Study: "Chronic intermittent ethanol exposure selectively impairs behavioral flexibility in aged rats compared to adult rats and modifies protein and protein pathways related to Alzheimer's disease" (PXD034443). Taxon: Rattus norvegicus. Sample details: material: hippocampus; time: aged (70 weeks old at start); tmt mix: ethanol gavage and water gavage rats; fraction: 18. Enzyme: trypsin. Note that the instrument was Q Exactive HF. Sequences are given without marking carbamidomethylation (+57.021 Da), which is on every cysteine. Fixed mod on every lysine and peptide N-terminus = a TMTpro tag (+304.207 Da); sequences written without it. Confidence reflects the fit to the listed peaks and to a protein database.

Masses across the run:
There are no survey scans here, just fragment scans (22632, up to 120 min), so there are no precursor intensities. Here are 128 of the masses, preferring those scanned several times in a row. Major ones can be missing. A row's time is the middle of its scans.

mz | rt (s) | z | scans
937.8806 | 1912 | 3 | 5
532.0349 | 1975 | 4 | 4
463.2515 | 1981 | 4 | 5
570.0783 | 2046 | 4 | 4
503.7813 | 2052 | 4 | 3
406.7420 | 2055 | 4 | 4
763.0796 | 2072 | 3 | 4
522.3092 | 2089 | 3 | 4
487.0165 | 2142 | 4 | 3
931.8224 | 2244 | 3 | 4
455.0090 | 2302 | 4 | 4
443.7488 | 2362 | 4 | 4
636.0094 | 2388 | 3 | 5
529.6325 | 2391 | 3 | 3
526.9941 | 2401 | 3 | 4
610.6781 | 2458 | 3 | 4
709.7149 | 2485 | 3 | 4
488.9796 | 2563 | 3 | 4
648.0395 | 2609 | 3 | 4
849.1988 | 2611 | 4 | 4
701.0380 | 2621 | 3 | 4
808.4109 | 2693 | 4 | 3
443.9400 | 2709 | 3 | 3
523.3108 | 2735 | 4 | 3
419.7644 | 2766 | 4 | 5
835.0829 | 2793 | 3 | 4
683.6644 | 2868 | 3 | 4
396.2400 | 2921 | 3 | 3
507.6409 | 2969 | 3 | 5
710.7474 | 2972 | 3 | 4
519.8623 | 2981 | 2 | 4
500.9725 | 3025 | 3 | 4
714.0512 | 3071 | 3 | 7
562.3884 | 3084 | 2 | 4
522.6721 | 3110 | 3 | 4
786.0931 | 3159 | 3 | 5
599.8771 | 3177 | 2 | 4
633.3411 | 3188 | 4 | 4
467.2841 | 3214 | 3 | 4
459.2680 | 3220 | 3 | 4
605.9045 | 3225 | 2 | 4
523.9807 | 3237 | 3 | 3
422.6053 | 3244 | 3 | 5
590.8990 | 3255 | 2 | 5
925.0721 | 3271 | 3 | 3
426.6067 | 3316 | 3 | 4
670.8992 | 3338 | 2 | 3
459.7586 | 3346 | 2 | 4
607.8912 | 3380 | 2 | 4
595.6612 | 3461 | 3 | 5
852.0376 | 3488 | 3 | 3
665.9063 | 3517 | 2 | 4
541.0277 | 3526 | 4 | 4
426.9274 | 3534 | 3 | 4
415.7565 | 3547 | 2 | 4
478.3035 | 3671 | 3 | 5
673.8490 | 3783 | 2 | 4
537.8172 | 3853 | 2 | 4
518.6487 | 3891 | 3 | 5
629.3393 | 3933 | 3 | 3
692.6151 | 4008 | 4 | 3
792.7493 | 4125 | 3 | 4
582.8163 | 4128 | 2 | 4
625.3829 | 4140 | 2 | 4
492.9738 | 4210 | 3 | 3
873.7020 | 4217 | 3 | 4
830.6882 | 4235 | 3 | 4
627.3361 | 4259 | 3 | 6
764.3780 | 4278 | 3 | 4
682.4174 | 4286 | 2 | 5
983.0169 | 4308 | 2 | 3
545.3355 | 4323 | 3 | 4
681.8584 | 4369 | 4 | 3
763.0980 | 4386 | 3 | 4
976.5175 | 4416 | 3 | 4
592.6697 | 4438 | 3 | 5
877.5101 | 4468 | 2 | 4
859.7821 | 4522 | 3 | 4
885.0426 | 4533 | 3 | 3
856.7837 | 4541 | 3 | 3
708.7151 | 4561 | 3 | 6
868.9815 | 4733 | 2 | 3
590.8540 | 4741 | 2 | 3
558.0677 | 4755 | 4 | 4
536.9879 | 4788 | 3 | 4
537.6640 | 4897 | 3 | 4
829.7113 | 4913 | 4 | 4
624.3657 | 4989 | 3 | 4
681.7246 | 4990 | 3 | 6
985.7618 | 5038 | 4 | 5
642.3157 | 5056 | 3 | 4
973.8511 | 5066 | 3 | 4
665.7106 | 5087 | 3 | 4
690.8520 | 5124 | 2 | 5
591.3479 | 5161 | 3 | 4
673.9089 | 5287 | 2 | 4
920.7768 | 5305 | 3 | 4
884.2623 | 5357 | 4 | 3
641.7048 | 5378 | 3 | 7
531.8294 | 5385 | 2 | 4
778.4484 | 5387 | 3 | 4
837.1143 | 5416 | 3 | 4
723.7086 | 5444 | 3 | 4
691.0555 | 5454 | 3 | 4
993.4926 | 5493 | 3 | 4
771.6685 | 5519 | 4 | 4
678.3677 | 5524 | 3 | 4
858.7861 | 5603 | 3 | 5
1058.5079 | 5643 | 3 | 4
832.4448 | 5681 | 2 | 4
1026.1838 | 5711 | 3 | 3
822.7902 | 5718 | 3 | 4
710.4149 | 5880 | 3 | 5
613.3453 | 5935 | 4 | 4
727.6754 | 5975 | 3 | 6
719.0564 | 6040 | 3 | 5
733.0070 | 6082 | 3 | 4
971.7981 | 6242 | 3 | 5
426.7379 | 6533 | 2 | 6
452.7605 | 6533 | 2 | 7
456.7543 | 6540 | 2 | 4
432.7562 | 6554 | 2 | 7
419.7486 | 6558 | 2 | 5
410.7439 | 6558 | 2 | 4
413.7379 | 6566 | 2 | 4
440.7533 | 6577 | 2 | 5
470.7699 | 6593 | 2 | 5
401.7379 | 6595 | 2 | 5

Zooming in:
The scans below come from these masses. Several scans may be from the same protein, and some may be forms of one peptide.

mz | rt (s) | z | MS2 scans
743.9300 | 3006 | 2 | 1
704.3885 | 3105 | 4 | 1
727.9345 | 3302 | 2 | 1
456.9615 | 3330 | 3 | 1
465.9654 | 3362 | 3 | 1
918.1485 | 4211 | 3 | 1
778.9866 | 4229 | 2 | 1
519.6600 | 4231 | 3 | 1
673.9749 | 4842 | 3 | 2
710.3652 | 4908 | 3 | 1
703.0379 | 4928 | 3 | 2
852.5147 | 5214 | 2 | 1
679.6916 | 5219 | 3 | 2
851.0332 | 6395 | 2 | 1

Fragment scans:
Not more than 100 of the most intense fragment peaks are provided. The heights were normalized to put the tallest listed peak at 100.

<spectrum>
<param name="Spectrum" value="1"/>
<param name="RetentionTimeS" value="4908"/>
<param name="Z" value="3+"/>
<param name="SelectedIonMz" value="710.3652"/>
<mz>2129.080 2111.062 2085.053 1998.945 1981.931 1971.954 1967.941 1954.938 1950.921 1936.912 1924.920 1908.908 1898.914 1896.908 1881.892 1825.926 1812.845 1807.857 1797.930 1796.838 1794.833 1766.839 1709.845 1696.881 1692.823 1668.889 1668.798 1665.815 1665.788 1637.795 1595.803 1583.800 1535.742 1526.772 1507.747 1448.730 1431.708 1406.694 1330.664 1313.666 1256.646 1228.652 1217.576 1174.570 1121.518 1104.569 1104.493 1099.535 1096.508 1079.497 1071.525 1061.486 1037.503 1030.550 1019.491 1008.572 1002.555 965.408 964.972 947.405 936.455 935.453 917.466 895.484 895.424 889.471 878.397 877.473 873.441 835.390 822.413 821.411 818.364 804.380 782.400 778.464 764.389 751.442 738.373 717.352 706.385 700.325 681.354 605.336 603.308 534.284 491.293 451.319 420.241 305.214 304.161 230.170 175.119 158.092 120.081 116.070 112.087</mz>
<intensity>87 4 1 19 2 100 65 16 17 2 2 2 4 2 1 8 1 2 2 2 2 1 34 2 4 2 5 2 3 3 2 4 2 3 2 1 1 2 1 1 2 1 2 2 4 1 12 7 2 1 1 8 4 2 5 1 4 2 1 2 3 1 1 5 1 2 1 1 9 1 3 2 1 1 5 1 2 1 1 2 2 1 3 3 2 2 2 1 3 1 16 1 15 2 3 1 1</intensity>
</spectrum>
Assignment: DNFTLIPEGVNGIEER with a sodium ion in place of a proton (+21.982 Da) (unlocalised)
Confidence: 90%
Alternatives: nothing close
From: Dihydropyrimidinase-related protein 1 (Crmp1, Q62950)
Fragment assignments:
y1 175.12
y2 304.16
y5 603.31
y6 717.35
y8 873.44
y10 1121.52
y13 1448.73
y14 1595.80
y15 1709.85
b1 420.24
b2 534.28
b3 681.35
b4 782.40
b5 895.48
b6 1008.57
b8 1256.65
b9 1313.67
b11 1526.77
b12 1583.80
b13 1696.88
b14 1825.93
y1-NH3 158.09
y6-NH3 700.33
y10-NH3 1104.49
y11-NH3 1217.58
y12-NH3 1330.66
y13-NH3 1431.71
y15-NH3 1692.82
b4-H2O 764.39
b5-H2O 877.47
a8 1228.65
a13 1668.89
a14 1797.93
precursor 2129.08
Imm-R-NH3 112.09
Imm-F 120.08
tag ion 305.21

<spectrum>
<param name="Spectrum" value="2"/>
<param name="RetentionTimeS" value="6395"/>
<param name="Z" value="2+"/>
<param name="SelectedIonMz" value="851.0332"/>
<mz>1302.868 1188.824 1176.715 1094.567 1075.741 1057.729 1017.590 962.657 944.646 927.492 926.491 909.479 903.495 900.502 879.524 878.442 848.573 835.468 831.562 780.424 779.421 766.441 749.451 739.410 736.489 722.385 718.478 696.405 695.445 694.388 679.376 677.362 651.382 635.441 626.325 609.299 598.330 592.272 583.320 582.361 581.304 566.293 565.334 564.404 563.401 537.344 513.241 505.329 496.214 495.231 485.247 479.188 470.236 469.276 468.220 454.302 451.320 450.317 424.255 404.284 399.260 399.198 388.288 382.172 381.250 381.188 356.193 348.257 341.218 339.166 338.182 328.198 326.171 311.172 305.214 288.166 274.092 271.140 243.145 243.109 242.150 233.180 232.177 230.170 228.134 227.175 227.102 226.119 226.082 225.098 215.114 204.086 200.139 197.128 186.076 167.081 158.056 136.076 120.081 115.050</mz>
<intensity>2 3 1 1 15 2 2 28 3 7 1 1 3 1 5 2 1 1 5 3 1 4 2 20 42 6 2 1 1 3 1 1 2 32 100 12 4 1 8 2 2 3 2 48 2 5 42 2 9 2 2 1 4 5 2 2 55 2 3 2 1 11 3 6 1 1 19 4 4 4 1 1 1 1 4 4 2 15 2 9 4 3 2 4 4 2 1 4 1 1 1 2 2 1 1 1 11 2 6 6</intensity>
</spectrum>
Assignment: unidentified

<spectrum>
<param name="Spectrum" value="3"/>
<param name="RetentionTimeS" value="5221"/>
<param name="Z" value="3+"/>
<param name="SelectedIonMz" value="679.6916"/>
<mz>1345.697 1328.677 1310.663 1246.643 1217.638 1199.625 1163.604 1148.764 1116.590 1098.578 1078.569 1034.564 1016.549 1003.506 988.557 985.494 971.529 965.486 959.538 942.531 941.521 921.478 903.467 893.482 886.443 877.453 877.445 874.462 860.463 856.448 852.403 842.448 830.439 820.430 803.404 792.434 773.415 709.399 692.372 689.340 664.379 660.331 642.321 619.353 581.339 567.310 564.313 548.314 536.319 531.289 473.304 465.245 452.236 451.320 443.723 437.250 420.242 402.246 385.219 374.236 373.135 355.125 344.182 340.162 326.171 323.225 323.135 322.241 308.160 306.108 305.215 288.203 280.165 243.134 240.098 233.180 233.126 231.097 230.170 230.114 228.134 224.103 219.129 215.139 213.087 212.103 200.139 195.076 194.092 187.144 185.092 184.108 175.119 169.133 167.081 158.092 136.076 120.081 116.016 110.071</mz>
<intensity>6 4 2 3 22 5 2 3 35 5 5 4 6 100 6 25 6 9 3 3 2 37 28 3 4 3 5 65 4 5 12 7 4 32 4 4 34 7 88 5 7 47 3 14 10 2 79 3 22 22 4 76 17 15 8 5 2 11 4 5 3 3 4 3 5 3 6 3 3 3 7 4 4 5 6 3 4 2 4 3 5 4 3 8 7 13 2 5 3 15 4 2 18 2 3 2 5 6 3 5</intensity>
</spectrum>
Assignment: CVQQTIETIEENIR
Confidence: 99%
Alternatives: nothing close
From: Endoplasmic reticulum aminopeptidase 1 (Erap1, Q9JJ22)
Fragment assignments:
y1 175.12
y2 288.20
y3 402.25
y4 531.29
y5 660.33
y6 773.42
y7 874.46
y8 1003.51
y9 1116.59
y10 1217.64
y11 1345.70
b1 465.25
b2 564.31
b3 692.37
b4 820.43
b5 921.48
b6 1034.56
b7 1163.60
y1-NH3 158.09
y3-NH3 385.22
y5-H2O 642.32
y7-H2O 856.45
y8-H2O 985.49
y9-H2O 1098.58
y10-H2O 1199.63
y11-NH3 1328.68
b4-NH3 803.40
b5-H2O 903.47
b6-H2O 1016.55
b8-H2O 1246.64
a1 437.25
a2 536.32
a3 664.38
a4 792.43
a5 893.48
int TI-CO 187.14
int VQ-CO 200.14
int QT-H2O 212.10
int ET-H2O 213.09
int TI 215.14
int VQ 228.13
int QT 230.11
int ET 231.10
int IE 243.13
int TIE-H2O 326.17
int TIE 344.18
int EEN-H2O 355.13
int EEN 373.14
tag ion 305.22

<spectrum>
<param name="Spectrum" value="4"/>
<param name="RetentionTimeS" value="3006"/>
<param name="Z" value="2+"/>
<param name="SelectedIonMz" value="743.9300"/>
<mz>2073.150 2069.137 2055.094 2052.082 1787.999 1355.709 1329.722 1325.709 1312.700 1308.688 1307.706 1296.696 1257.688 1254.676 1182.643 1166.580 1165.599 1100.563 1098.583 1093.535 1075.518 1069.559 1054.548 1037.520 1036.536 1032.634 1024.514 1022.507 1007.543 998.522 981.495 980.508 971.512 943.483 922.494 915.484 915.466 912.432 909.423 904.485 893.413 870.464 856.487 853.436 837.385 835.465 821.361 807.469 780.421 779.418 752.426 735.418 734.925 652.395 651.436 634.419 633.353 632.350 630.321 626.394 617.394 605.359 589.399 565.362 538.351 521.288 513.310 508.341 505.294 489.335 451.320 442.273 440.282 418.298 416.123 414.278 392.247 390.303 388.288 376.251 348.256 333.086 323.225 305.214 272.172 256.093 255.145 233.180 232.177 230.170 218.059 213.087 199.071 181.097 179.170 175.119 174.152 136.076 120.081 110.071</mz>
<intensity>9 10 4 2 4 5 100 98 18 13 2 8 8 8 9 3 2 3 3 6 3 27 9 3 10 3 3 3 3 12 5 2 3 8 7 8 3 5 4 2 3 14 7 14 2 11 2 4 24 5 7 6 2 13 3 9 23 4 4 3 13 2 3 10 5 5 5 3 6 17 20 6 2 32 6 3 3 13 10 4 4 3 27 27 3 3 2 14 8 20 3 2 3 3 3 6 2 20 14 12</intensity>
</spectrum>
Assignment: LAQW(+31.99)SNK
Confidence: 90%
Alternatives: nothing close
From: Glutathione S-transferase Mu 1 (Gstm1, P04905)
Fragment assignments:
y1 451.32
y2 565.36
y3 652.40
y4 870.46
y5 998.52
y6 1069.56
b1 418.30
b2 489.34
b3 617.39
b4 835.47
b5 922.49
b6 1036.54
y4-NH3 853.44
y5-H2O 980.51
y5-NH3 981.50
b5-H2O 904.49
a1 390.30
a3 589.40
a4 807.47
precursor-H2O 2+ 734.93
precursor-NH3 2+ 735.42
tag ion 305.21

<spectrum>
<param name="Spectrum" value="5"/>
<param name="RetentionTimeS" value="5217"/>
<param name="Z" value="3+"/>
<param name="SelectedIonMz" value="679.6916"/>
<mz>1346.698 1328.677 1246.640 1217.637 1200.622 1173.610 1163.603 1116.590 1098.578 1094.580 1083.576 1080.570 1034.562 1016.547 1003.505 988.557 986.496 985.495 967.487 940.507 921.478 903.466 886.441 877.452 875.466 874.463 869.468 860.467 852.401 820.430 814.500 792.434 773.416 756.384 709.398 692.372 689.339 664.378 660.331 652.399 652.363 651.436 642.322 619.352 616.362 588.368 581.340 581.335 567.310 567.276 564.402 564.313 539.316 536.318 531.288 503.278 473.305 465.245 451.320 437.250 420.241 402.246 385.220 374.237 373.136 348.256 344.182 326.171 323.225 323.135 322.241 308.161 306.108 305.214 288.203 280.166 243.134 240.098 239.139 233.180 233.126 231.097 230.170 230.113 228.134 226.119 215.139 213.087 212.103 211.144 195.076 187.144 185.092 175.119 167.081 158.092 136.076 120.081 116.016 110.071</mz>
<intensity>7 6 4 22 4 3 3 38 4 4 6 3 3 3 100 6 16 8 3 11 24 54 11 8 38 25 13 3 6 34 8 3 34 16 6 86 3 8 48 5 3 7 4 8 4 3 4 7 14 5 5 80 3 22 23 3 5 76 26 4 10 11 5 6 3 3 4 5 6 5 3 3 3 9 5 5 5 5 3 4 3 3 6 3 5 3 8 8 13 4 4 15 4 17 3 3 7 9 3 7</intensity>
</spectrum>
Same precursor as scan 3 and at about the same time. Recurring here: scan 3's y3, y4, y5, y6, y7, y8, y9 and y10.
Assignment: CVQQTIETIEENIR
Confidence: 99%
Alternatives: nothing close
From: Endoplasmic reticulum aminopeptidase 1 (Erap1, Q9JJ22)
Fragment assignments:
y1 175.12
y2 288.20
y3 402.25
y4 531.29
y5 660.33
y6 773.42
y7 874.46
y8 1003.51
y9 1116.59
y10 1217.64
b1 465.25
b2 564.31
b3 692.37
b4 820.43
b5 921.48
b6 1034.56
b7 1163.60
y1-NH3 158.09
y3-NH3 385.22
y5-H2O 642.32
y6-NH3 756.38
y8-H2O 985.50
y9-H2O 1098.58
y11-NH3 1328.68
b5-H2O 903.47
b6-H2O 1016.55
b8-H2O 1246.64
a1 437.25
a2 536.32
a3 664.38
a4 792.43
int TI-CO 187.14
int QT-H2O 212.10
int ET-H2O 213.09
int TI 215.14
int VQ 228.13
int QT 230.11
int ET 231.10
int IE 243.13
int TIE-H2O 326.17
int TIE 344.18
int EEN 373.14
tag ion 305.21

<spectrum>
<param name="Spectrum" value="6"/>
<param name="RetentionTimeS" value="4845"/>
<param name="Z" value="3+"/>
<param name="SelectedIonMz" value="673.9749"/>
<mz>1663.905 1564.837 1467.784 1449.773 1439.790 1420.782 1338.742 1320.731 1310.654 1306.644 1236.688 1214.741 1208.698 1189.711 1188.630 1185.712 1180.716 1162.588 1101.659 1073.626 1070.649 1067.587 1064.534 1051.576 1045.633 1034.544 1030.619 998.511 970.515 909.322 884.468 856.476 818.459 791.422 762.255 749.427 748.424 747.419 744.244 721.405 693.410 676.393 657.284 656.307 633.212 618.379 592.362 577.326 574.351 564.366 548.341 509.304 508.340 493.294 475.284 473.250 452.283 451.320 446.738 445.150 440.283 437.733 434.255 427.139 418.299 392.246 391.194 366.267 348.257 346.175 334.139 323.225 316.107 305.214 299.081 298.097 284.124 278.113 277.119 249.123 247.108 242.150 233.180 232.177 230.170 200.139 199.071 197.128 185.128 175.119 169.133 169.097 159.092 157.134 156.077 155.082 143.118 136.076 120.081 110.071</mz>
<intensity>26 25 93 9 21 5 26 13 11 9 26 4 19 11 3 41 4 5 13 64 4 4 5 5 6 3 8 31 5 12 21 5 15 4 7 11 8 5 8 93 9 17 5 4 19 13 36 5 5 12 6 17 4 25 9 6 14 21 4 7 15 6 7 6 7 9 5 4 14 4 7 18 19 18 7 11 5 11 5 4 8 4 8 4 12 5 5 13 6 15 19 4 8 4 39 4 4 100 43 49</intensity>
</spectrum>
Assignment: STVEYNIFEGMECH
Confidence: 99%
Alternatives: nothing close
From: Dihydropyrimidinase-related protein 1 (Crmp1, Q62950)
Fragment assignments:
y1 156.08
y2 316.11
y3 445.15
y5 633.21
y6 762.26
y7 909.32
b1 392.25
b2 493.29
b3 592.36
b4 721.41
b5 884.47
b6 998.51
y2-H2O 298.10
y3-H2O 427.14
y6-H2O 744.24
b2-H2O 475.28
b3-H2O 574.35
a3 564.37
a4 693.41
a5 856.48
a6 970.52
int FEG 334.14
Imm-H 110.07
Imm-F 120.08
Imm-Y 136.08
tag ion 305.21

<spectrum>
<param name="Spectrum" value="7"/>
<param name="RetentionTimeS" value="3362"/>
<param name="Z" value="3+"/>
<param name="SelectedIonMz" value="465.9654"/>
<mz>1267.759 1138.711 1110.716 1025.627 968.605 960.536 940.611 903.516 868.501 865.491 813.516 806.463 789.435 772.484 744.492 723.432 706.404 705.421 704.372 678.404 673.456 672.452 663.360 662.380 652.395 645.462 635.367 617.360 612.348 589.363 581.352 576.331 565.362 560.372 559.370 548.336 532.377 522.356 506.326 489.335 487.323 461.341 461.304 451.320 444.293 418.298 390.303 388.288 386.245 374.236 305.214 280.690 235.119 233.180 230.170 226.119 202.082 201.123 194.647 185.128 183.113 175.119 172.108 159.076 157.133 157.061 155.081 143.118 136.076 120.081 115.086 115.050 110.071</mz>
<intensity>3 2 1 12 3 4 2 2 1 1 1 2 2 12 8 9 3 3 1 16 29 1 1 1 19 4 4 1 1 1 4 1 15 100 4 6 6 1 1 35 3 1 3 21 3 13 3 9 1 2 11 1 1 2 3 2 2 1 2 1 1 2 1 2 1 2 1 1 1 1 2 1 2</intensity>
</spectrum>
Assignment: LAAIASNK
Confidence: 99%
Alternatives: nothing close
From: Large ribosomal subunit protein uL13m (Mrpl13, F7FDQ1)
Fragment assignments:
y1 451.32
y2 565.36
y3 652.40
y4 723.43
b1 418.30
b2 489.34
b3 560.37
b4 673.46
b5 744.49
y2-NH3 548.34
y3-NH3 635.37
y4-H2O 705.42
y4-NH3 706.40
b6-H2O 813.52
a1 390.30
a2 461.34
a3 532.38
a4 645.46
int AI-CO 157.13
int AS 159.08
int AI 185.13
int SN 202.08
tag ion 305.21

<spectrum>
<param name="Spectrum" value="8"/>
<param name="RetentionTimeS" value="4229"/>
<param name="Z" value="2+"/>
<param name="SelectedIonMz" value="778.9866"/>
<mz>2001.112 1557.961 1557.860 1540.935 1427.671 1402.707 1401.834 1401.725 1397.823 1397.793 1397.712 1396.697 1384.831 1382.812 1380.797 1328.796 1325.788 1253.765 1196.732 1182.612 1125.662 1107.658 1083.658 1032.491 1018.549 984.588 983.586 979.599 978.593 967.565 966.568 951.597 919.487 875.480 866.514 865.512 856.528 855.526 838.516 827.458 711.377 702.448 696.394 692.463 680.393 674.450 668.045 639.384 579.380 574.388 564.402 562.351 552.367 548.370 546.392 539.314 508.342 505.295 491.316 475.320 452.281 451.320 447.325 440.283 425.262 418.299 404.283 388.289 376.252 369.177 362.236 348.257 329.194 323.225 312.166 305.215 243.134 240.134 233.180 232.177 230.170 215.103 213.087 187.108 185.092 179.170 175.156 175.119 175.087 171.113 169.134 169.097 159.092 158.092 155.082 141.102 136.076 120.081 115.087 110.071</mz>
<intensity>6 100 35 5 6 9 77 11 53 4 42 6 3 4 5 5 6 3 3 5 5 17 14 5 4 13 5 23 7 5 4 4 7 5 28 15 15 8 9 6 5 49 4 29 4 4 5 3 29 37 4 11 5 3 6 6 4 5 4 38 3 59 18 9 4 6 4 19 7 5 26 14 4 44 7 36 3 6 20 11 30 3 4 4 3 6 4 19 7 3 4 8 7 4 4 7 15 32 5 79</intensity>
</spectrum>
Assignment: GIVQYLQK
Confidence: 99%
Alternatives: nothing close
From: Endoplasmic reticulum aminopeptidase 1 (Erap1, Q9JJ22)
Fragment assignments:
y1 451.32
y2 579.38
y3 692.46
y4 855.53
y5 983.59
b1 362.24
b2 475.32
b3 574.39
b4 702.45
b5 865.51
b6 978.59
y2-NH3 562.35
y3-H2O 674.45
a2 447.33
a3 546.39
Imm-Y 136.08
tag ion 305.22

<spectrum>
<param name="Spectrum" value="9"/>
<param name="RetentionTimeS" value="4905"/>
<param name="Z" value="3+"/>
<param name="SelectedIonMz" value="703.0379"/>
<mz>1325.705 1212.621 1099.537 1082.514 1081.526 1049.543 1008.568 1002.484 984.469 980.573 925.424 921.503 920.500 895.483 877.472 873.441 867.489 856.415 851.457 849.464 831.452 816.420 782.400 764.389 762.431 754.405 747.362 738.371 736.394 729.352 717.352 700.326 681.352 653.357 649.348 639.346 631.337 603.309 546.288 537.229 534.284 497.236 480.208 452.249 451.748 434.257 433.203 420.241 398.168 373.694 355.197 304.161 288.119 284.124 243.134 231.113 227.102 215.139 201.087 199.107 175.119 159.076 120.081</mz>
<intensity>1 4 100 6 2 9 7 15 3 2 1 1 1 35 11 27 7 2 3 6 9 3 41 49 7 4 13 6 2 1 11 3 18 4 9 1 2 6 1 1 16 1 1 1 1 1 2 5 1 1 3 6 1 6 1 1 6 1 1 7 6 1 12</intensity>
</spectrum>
Against scan 1, the neutral mass is about 21.98 Da lighter. Shared peaks include that scan's b4, b5, b6, y1, y2, y5, y6 and y8. Moved by the same mass: that scan's y10 to 1099.54.
Assignment: DNFTLIPEGVNGIEER
Confidence: 99%
Alternatives: nothing close
From: Dihydropyrimidinase-related protein 1 (Crmp1, Q62950)
Fragment assignments:
y1 175.12
y2 304.16
y3 433.20
y4 546.29
y5 603.31
y6 717.35
y7 816.42
y8 873.44
y9 1002.48
y10 1099.54
y11 1212.62
y12 1325.71
b1 420.24
b2 534.28
b3 681.35
b4 782.40
b5 895.48
b6 1008.57
y6-NH3 700.33
y8-NH3 856.42
y9-H2O 984.47
y10-H2O 1081.53
y10-NH3 1082.51
b4-H2O 764.39
b5-H2O 877.47
a3 653.36
a4 754.41
a5 867.49
a6 980.57
int PE-CO 199.11
int TL 215.14
int PE 227.10
int IE 243.13
int PEG 284.12
int PEGVN 497.24
Imm-F 120.08

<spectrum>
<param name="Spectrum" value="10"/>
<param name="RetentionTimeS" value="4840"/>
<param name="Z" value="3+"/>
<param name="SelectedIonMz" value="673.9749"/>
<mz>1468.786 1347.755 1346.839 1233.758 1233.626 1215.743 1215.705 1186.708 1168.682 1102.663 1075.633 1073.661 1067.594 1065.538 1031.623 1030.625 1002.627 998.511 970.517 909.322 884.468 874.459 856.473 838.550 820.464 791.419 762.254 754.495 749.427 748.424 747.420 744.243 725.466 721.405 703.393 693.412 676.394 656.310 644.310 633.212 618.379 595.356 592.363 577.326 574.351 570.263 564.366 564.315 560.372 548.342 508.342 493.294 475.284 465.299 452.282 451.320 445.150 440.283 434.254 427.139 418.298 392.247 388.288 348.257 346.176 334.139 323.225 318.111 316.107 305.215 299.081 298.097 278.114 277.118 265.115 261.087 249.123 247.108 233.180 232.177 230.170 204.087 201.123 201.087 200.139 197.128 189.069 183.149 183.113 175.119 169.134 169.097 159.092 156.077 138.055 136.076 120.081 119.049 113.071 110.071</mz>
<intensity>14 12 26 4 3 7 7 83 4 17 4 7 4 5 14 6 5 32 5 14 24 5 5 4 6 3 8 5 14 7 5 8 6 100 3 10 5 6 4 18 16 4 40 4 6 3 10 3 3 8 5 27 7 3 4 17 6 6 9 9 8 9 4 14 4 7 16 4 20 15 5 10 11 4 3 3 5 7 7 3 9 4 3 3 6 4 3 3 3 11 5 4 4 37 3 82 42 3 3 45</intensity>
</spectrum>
Same precursor as scan 6 and at about the same time. Recurring here: that scan's b5, b6, y1, y2, y3, y5, y6 and y7.
Assignment: STVEYNIFEGMECH
Confidence: 99%
Alternatives: nothing close
From: Dihydropyrimidinase-related protein 1 (Crmp1, Q62950)
Fragment assignments:
y1 156.08
y2 316.11
y3 445.15
y5 633.21
y6 762.25
y7 909.32
b1 392.25
b2 493.29
b3 592.36
b4 721.41
b5 884.47
b6 998.51
y2-H2O 298.10
y3-H2O 427.14
y6-H2O 744.24
b2-H2O 475.28
b3-H2O 574.35
b4-H2O 703.39
a2 465.30
a3 564.37
a4 693.41
a5 856.47
a6 970.52
int TV-H2O 183.11
int GM 189.07
int TV 201.12
int FE-CO 249.12
int FE 277.12
int YN 278.11
int EGM 318.11
int FEG 334.14
Imm-H 110.07
Imm-F 120.08
Imm-Y 136.08
tag ion 305.22

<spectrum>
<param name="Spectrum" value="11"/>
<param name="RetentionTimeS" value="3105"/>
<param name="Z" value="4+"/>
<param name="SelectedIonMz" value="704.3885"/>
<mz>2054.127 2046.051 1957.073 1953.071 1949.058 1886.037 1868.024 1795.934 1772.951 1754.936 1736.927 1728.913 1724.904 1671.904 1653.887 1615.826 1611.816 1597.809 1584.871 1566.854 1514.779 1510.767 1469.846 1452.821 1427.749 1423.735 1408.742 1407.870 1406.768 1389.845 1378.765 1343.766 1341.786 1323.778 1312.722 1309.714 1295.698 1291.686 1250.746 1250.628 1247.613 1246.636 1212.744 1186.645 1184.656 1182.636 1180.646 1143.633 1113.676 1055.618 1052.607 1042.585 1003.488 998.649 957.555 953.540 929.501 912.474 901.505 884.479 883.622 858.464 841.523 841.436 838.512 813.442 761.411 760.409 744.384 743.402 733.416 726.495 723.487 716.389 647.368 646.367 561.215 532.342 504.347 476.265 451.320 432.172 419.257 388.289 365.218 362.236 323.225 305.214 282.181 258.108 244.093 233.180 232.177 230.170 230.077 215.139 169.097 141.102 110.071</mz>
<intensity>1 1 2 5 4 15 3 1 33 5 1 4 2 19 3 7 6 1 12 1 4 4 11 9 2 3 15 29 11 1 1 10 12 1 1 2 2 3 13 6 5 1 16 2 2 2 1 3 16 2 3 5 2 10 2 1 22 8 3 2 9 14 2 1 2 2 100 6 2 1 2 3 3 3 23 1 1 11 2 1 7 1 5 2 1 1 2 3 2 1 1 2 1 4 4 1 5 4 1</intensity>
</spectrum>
Assignment: GGIDNPAITSDQEVDDKK
Confidence: 99%
Alternatives: nothing close
From: Rho GTPase-activating protein 5 (Arhgap5, A6HBI5)
Fragment assignments:
y1 451.32
y2 883.62
y3 998.65
y4 1113.68
y5 1212.74
y6 1341.79
y7 1469.85
y8 1584.87
y9 1671.90
y10 1772.95
y11 1886.04
y12 1957.07
y13 2054.13
b1 362.24
b2 419.26
b3 532.34
b4 647.37
b5 761.41
b6 858.46
b7 929.50
b8 1042.59
b9 1143.63
y6-H2O 1323.78
y7-NH3 1452.82
y8-H2O 1566.85
y9-H2O 1653.89
y10-H2O 1754.94
y11-H2O 1868.02
b5-H2O 743.40
b5-NH3 744.38
b6-NH3 841.44
b7-NH3 912.47
a3 504.35
a5 733.42
a7 901.51
int PA-CO 141.10
int PA 169.10
int IT 215.14
int DN 230.08
int DQ 244.09
int QE 258.11
int PAI 282.18
int TSDQ 432.17
tag ion 305.21

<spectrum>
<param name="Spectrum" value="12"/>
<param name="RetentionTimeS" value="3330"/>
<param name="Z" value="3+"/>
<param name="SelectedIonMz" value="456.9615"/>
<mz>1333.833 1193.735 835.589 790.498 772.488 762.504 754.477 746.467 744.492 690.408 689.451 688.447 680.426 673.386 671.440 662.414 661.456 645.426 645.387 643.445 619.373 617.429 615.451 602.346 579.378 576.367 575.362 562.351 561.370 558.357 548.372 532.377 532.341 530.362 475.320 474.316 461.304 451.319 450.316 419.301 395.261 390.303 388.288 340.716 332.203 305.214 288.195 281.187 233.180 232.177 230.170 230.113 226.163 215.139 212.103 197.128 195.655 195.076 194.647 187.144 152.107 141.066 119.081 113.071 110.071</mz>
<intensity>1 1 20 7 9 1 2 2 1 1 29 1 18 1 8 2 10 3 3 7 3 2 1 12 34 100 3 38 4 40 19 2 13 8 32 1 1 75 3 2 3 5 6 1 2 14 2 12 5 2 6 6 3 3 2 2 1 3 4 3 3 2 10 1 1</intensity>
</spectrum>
Assignment: LGTLTQK
Confidence: 99%
Alternatives: nothing close
From: Actinin alpha 2 (Actn2, A0A8I6ARF4)
Fragment assignments:
y1 451.32
y1 2+ 226.16
y2 579.38
y3 680.43
y3 2+ 340.72
b2 475.32
b3 576.37
b4 689.45
b5 790.50
y2-H2O 561.37
y2-NH3 562.35
y3-H2O 662.41
y3-NH3 2+ 332.20
b3-H2O 558.36
b4-H2O 671.44
b5-H2O 772.49
a1 390.30
a3 548.37
a4 661.46
a5 762.50
int TL-CO 187.14
int TL-H2O 197.13
int TQ-H2O 212.10
int TL 215.14
int TQ 230.11
tag ion 305.21

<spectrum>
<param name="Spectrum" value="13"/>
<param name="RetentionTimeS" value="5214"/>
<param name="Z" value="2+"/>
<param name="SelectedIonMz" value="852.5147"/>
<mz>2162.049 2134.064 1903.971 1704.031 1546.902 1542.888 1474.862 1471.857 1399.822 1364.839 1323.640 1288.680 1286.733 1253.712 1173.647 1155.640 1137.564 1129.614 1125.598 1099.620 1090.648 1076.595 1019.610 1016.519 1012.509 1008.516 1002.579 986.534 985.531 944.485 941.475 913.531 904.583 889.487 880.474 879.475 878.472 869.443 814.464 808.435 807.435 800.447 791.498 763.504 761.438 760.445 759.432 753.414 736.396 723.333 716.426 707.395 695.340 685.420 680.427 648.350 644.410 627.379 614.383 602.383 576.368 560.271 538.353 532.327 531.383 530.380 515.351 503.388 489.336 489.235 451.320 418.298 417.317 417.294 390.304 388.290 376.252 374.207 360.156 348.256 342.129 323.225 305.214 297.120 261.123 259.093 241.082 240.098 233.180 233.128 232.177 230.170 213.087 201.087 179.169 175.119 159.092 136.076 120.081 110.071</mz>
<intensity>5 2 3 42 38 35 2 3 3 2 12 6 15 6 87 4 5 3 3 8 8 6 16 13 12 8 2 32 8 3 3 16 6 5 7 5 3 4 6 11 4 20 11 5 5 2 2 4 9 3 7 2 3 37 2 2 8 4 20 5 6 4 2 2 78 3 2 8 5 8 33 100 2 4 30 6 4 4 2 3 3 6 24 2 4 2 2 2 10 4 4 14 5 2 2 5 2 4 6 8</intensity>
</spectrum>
Assignment: IIPYLDAYK
Confidence: 99%
Alternatives: nothing close
From: Rho GTPase-activating protein 5 (Arhgap5, A6HBI5)
Fragment assignments:
y1 451.32
y2 614.38
y3 685.42
y4 800.45
y5 913.53
y6 1076.60
y7 1173.65
y8 1286.73
b1 418.30
b2 531.38
b4 791.50
b5 904.58
b6 1019.61
b7 1090.65
b8 1253.71
y7-H2O 1155.64
a1 390.30
a2 503.39
a4 763.50
precursor 1704.03
int PY-CO 233.13
int PY 261.12
int IPY 374.21
int PYLD 489.24
int PYLDA 560.27
int PYLDAY 723.33
Imm-Y 136.08
tag ion 305.21

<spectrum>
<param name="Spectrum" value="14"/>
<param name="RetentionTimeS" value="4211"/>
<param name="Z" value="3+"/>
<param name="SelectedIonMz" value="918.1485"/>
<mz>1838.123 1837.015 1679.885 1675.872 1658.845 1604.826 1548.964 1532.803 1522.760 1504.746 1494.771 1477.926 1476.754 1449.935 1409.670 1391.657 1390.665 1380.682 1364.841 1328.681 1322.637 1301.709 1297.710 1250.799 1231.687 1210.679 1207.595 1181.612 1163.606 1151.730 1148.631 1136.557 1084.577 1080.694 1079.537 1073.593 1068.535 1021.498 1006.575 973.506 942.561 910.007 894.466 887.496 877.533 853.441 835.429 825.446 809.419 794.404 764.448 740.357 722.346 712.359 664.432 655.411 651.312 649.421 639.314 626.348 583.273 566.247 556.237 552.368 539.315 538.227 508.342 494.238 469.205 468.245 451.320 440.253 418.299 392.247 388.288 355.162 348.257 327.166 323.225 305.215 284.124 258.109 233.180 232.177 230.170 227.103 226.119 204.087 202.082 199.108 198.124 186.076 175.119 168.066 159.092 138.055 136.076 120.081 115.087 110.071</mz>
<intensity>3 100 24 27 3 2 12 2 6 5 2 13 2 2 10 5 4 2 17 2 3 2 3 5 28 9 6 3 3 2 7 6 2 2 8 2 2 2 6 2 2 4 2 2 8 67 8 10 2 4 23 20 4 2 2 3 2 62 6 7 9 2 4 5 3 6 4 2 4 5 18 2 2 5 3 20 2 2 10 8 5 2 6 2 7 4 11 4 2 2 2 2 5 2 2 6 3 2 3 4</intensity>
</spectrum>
Assignment: SSCTLPEGANSLPQEIDPTK
Confidence: 99%
Alternatives: nothing close
From: Transmembrane 9 superfamily member 4 (Tm9sf4, Q4KLL4)
Fragment assignments:
y1 451.32
y2 552.37
y3 649.42
y4 764.45
y5 877.53
y6 1006.58
y8 1231.69
b1 392.25
b3 639.31
b4 740.36
b5 853.44
b7 1079.54
b8 1136.56
b9 1207.60
b4-H2O 722.35
b5-H2O 835.43
b11-H2O 1390.67
b11-NH3 1391.66
a4 712.36
a5 825.45
int EGA 258.11
int PEG 284.12
int PQE 355.16
int LPQE 468.25
int PEGAN 469.21
int PEGANS 556.24
int PQEID 583.27
tag ion 305.22

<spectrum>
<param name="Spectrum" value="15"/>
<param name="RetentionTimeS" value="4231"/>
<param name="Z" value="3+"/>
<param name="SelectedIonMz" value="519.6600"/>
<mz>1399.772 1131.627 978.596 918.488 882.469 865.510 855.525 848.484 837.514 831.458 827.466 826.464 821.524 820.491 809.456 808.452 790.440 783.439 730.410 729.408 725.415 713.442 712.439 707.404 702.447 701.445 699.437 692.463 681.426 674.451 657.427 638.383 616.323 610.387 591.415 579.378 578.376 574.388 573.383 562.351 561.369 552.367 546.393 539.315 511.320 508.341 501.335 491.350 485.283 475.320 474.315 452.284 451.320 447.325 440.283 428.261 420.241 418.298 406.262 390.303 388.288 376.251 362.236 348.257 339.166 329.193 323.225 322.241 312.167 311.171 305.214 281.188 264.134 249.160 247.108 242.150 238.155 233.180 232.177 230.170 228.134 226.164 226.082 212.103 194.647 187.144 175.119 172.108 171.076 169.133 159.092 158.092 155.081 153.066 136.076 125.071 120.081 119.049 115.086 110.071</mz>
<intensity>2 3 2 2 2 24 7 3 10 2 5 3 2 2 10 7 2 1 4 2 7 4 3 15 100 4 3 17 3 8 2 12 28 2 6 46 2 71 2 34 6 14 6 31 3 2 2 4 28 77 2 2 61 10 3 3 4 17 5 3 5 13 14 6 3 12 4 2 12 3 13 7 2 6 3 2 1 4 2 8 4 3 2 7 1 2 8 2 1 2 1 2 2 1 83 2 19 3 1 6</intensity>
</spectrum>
Same neutral mass as scan 8, in a different charge state and at about the same time. Recurring here: that scan's b3, b4, b5, b6, y1, y2, y3 and y4.
Assignment: GIVQYLQK
Confidence: 99%
Alternatives: nothing close
From: Endoplasmic reticulum aminopeptidase 1 (Erap1, Q9JJ22)
Fragment assignments:
y1 451.32
y1 2+ 226.16
y2 579.38
y3 692.46
y4 855.53
b1 362.24
b2 475.32
b3 574.39
b4 702.45
b5 865.51
b6 978.60
y2-H2O 561.37
y2-NH3 562.35
y3-H2O 674.45
y4-H2O 837.51
b5-NH3 848.48
a2 447.33
a3 546.39
int VQ 228.13
int LQ 242.15
Imm-Y 136.08
tag ion 305.21

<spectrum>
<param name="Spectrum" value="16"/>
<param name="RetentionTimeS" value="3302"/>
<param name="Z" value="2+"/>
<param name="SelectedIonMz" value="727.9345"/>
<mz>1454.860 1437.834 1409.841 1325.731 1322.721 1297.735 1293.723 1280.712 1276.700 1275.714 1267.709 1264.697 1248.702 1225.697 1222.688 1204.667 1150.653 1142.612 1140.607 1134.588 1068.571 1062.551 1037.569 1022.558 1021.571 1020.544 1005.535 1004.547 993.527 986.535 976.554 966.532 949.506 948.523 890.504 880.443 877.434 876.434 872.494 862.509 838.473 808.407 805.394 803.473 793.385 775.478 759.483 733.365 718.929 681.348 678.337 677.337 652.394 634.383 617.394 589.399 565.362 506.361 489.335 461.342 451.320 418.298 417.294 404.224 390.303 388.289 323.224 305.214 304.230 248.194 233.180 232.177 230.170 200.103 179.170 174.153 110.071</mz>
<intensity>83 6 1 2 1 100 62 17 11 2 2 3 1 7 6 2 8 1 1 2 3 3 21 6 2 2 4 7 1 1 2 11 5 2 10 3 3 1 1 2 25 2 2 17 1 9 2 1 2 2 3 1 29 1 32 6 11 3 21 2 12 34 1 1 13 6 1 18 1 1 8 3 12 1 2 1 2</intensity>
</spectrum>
Against scan 4, the neutral mass is about 31.99 Da lighter. Recurring here: that scan's b1, b2, b3, y1, y2 and y3. Moved by the same mass: scan 4's b4 to 803.47, b5 to 890.50, b6 to 1004.55, y4 to 838.47, y5 to 966.53.
Assignment: LAQWSNK
Confidence: 99%
Alternatives: nothing close
From: Glutathione S-transferase Mu 1 (Gstm1, P04905)
Fragment assignments:
y1 451.32
y2 565.36
y3 652.39
y4 838.47
y5 966.53
y6 1037.57
b1 418.30
b2 489.34
b3 617.39
b4 803.47
b5 890.50
b6 1004.55
y3-H2O 634.38
y5-H2O 948.52
y5-NH3 949.51
y6-NH3 1020.54
b5-H2O 872.49
b6-H2O 986.54
a1 390.30
a2 461.34
a3 589.40
a4 775.48
a5 862.51
a6 976.55
precursor-H2O 2+ 718.93
precursor 1454.86
tag ion 305.21

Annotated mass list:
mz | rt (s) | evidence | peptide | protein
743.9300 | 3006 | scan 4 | LAQW(+31.99)SNK | Gstm1
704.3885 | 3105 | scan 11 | GGIDNPAITSDQEVDDKK | Arhgap5
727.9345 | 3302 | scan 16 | LAQWSNK | Gstm1
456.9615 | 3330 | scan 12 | LGTLTQK | Actn2
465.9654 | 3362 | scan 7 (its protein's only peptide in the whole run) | LAAIASNK | Mrpl13 (rests on one peptide)
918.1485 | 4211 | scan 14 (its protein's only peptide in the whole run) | SSCTLPEGANSLPQEIDPTK | Tm9sf4 (rests on one peptide)
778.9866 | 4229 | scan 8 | GIVQYLQK | Erap1
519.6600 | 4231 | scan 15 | GIVQYLQK | Erap1
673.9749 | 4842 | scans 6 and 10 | STVEYNIFEGMECH | Crmp1
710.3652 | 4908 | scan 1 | DNFTLIPEGVNGIEER plus a sodium ion in place of a proton (+21.982 Da), site not determined | Crmp1
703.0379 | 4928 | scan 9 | DNFTLIPEGVNGIEER | Crmp1
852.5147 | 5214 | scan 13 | IIPYLDAYK | Arhgap5
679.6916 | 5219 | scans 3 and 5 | CVQQTIETIEENIR | Erap1
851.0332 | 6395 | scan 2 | unassigned | -

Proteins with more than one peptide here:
- Scans 1, 6, 9 and 10: 2 peptides of Dihydropyrimidinase-related protein 1 (Crmp1, Q62950). These scans cover residues 346-361 and 427-440 of its 572 residues.
- Scans 3, 5, 8 and 15: 2 peptides of Endoplasmic reticulum aminopeptidase 1 (Erap1, Q9JJ22). These scans cover residues 449-456 and 896-909 of its 930 residues.
- Scans 11 and 13: 2 peptides of Rho GTPase-activating protein 5 (Arhgap5, A6HBI5). These scans cover residues 255-263 and 1210-1227 of its 1503 residues.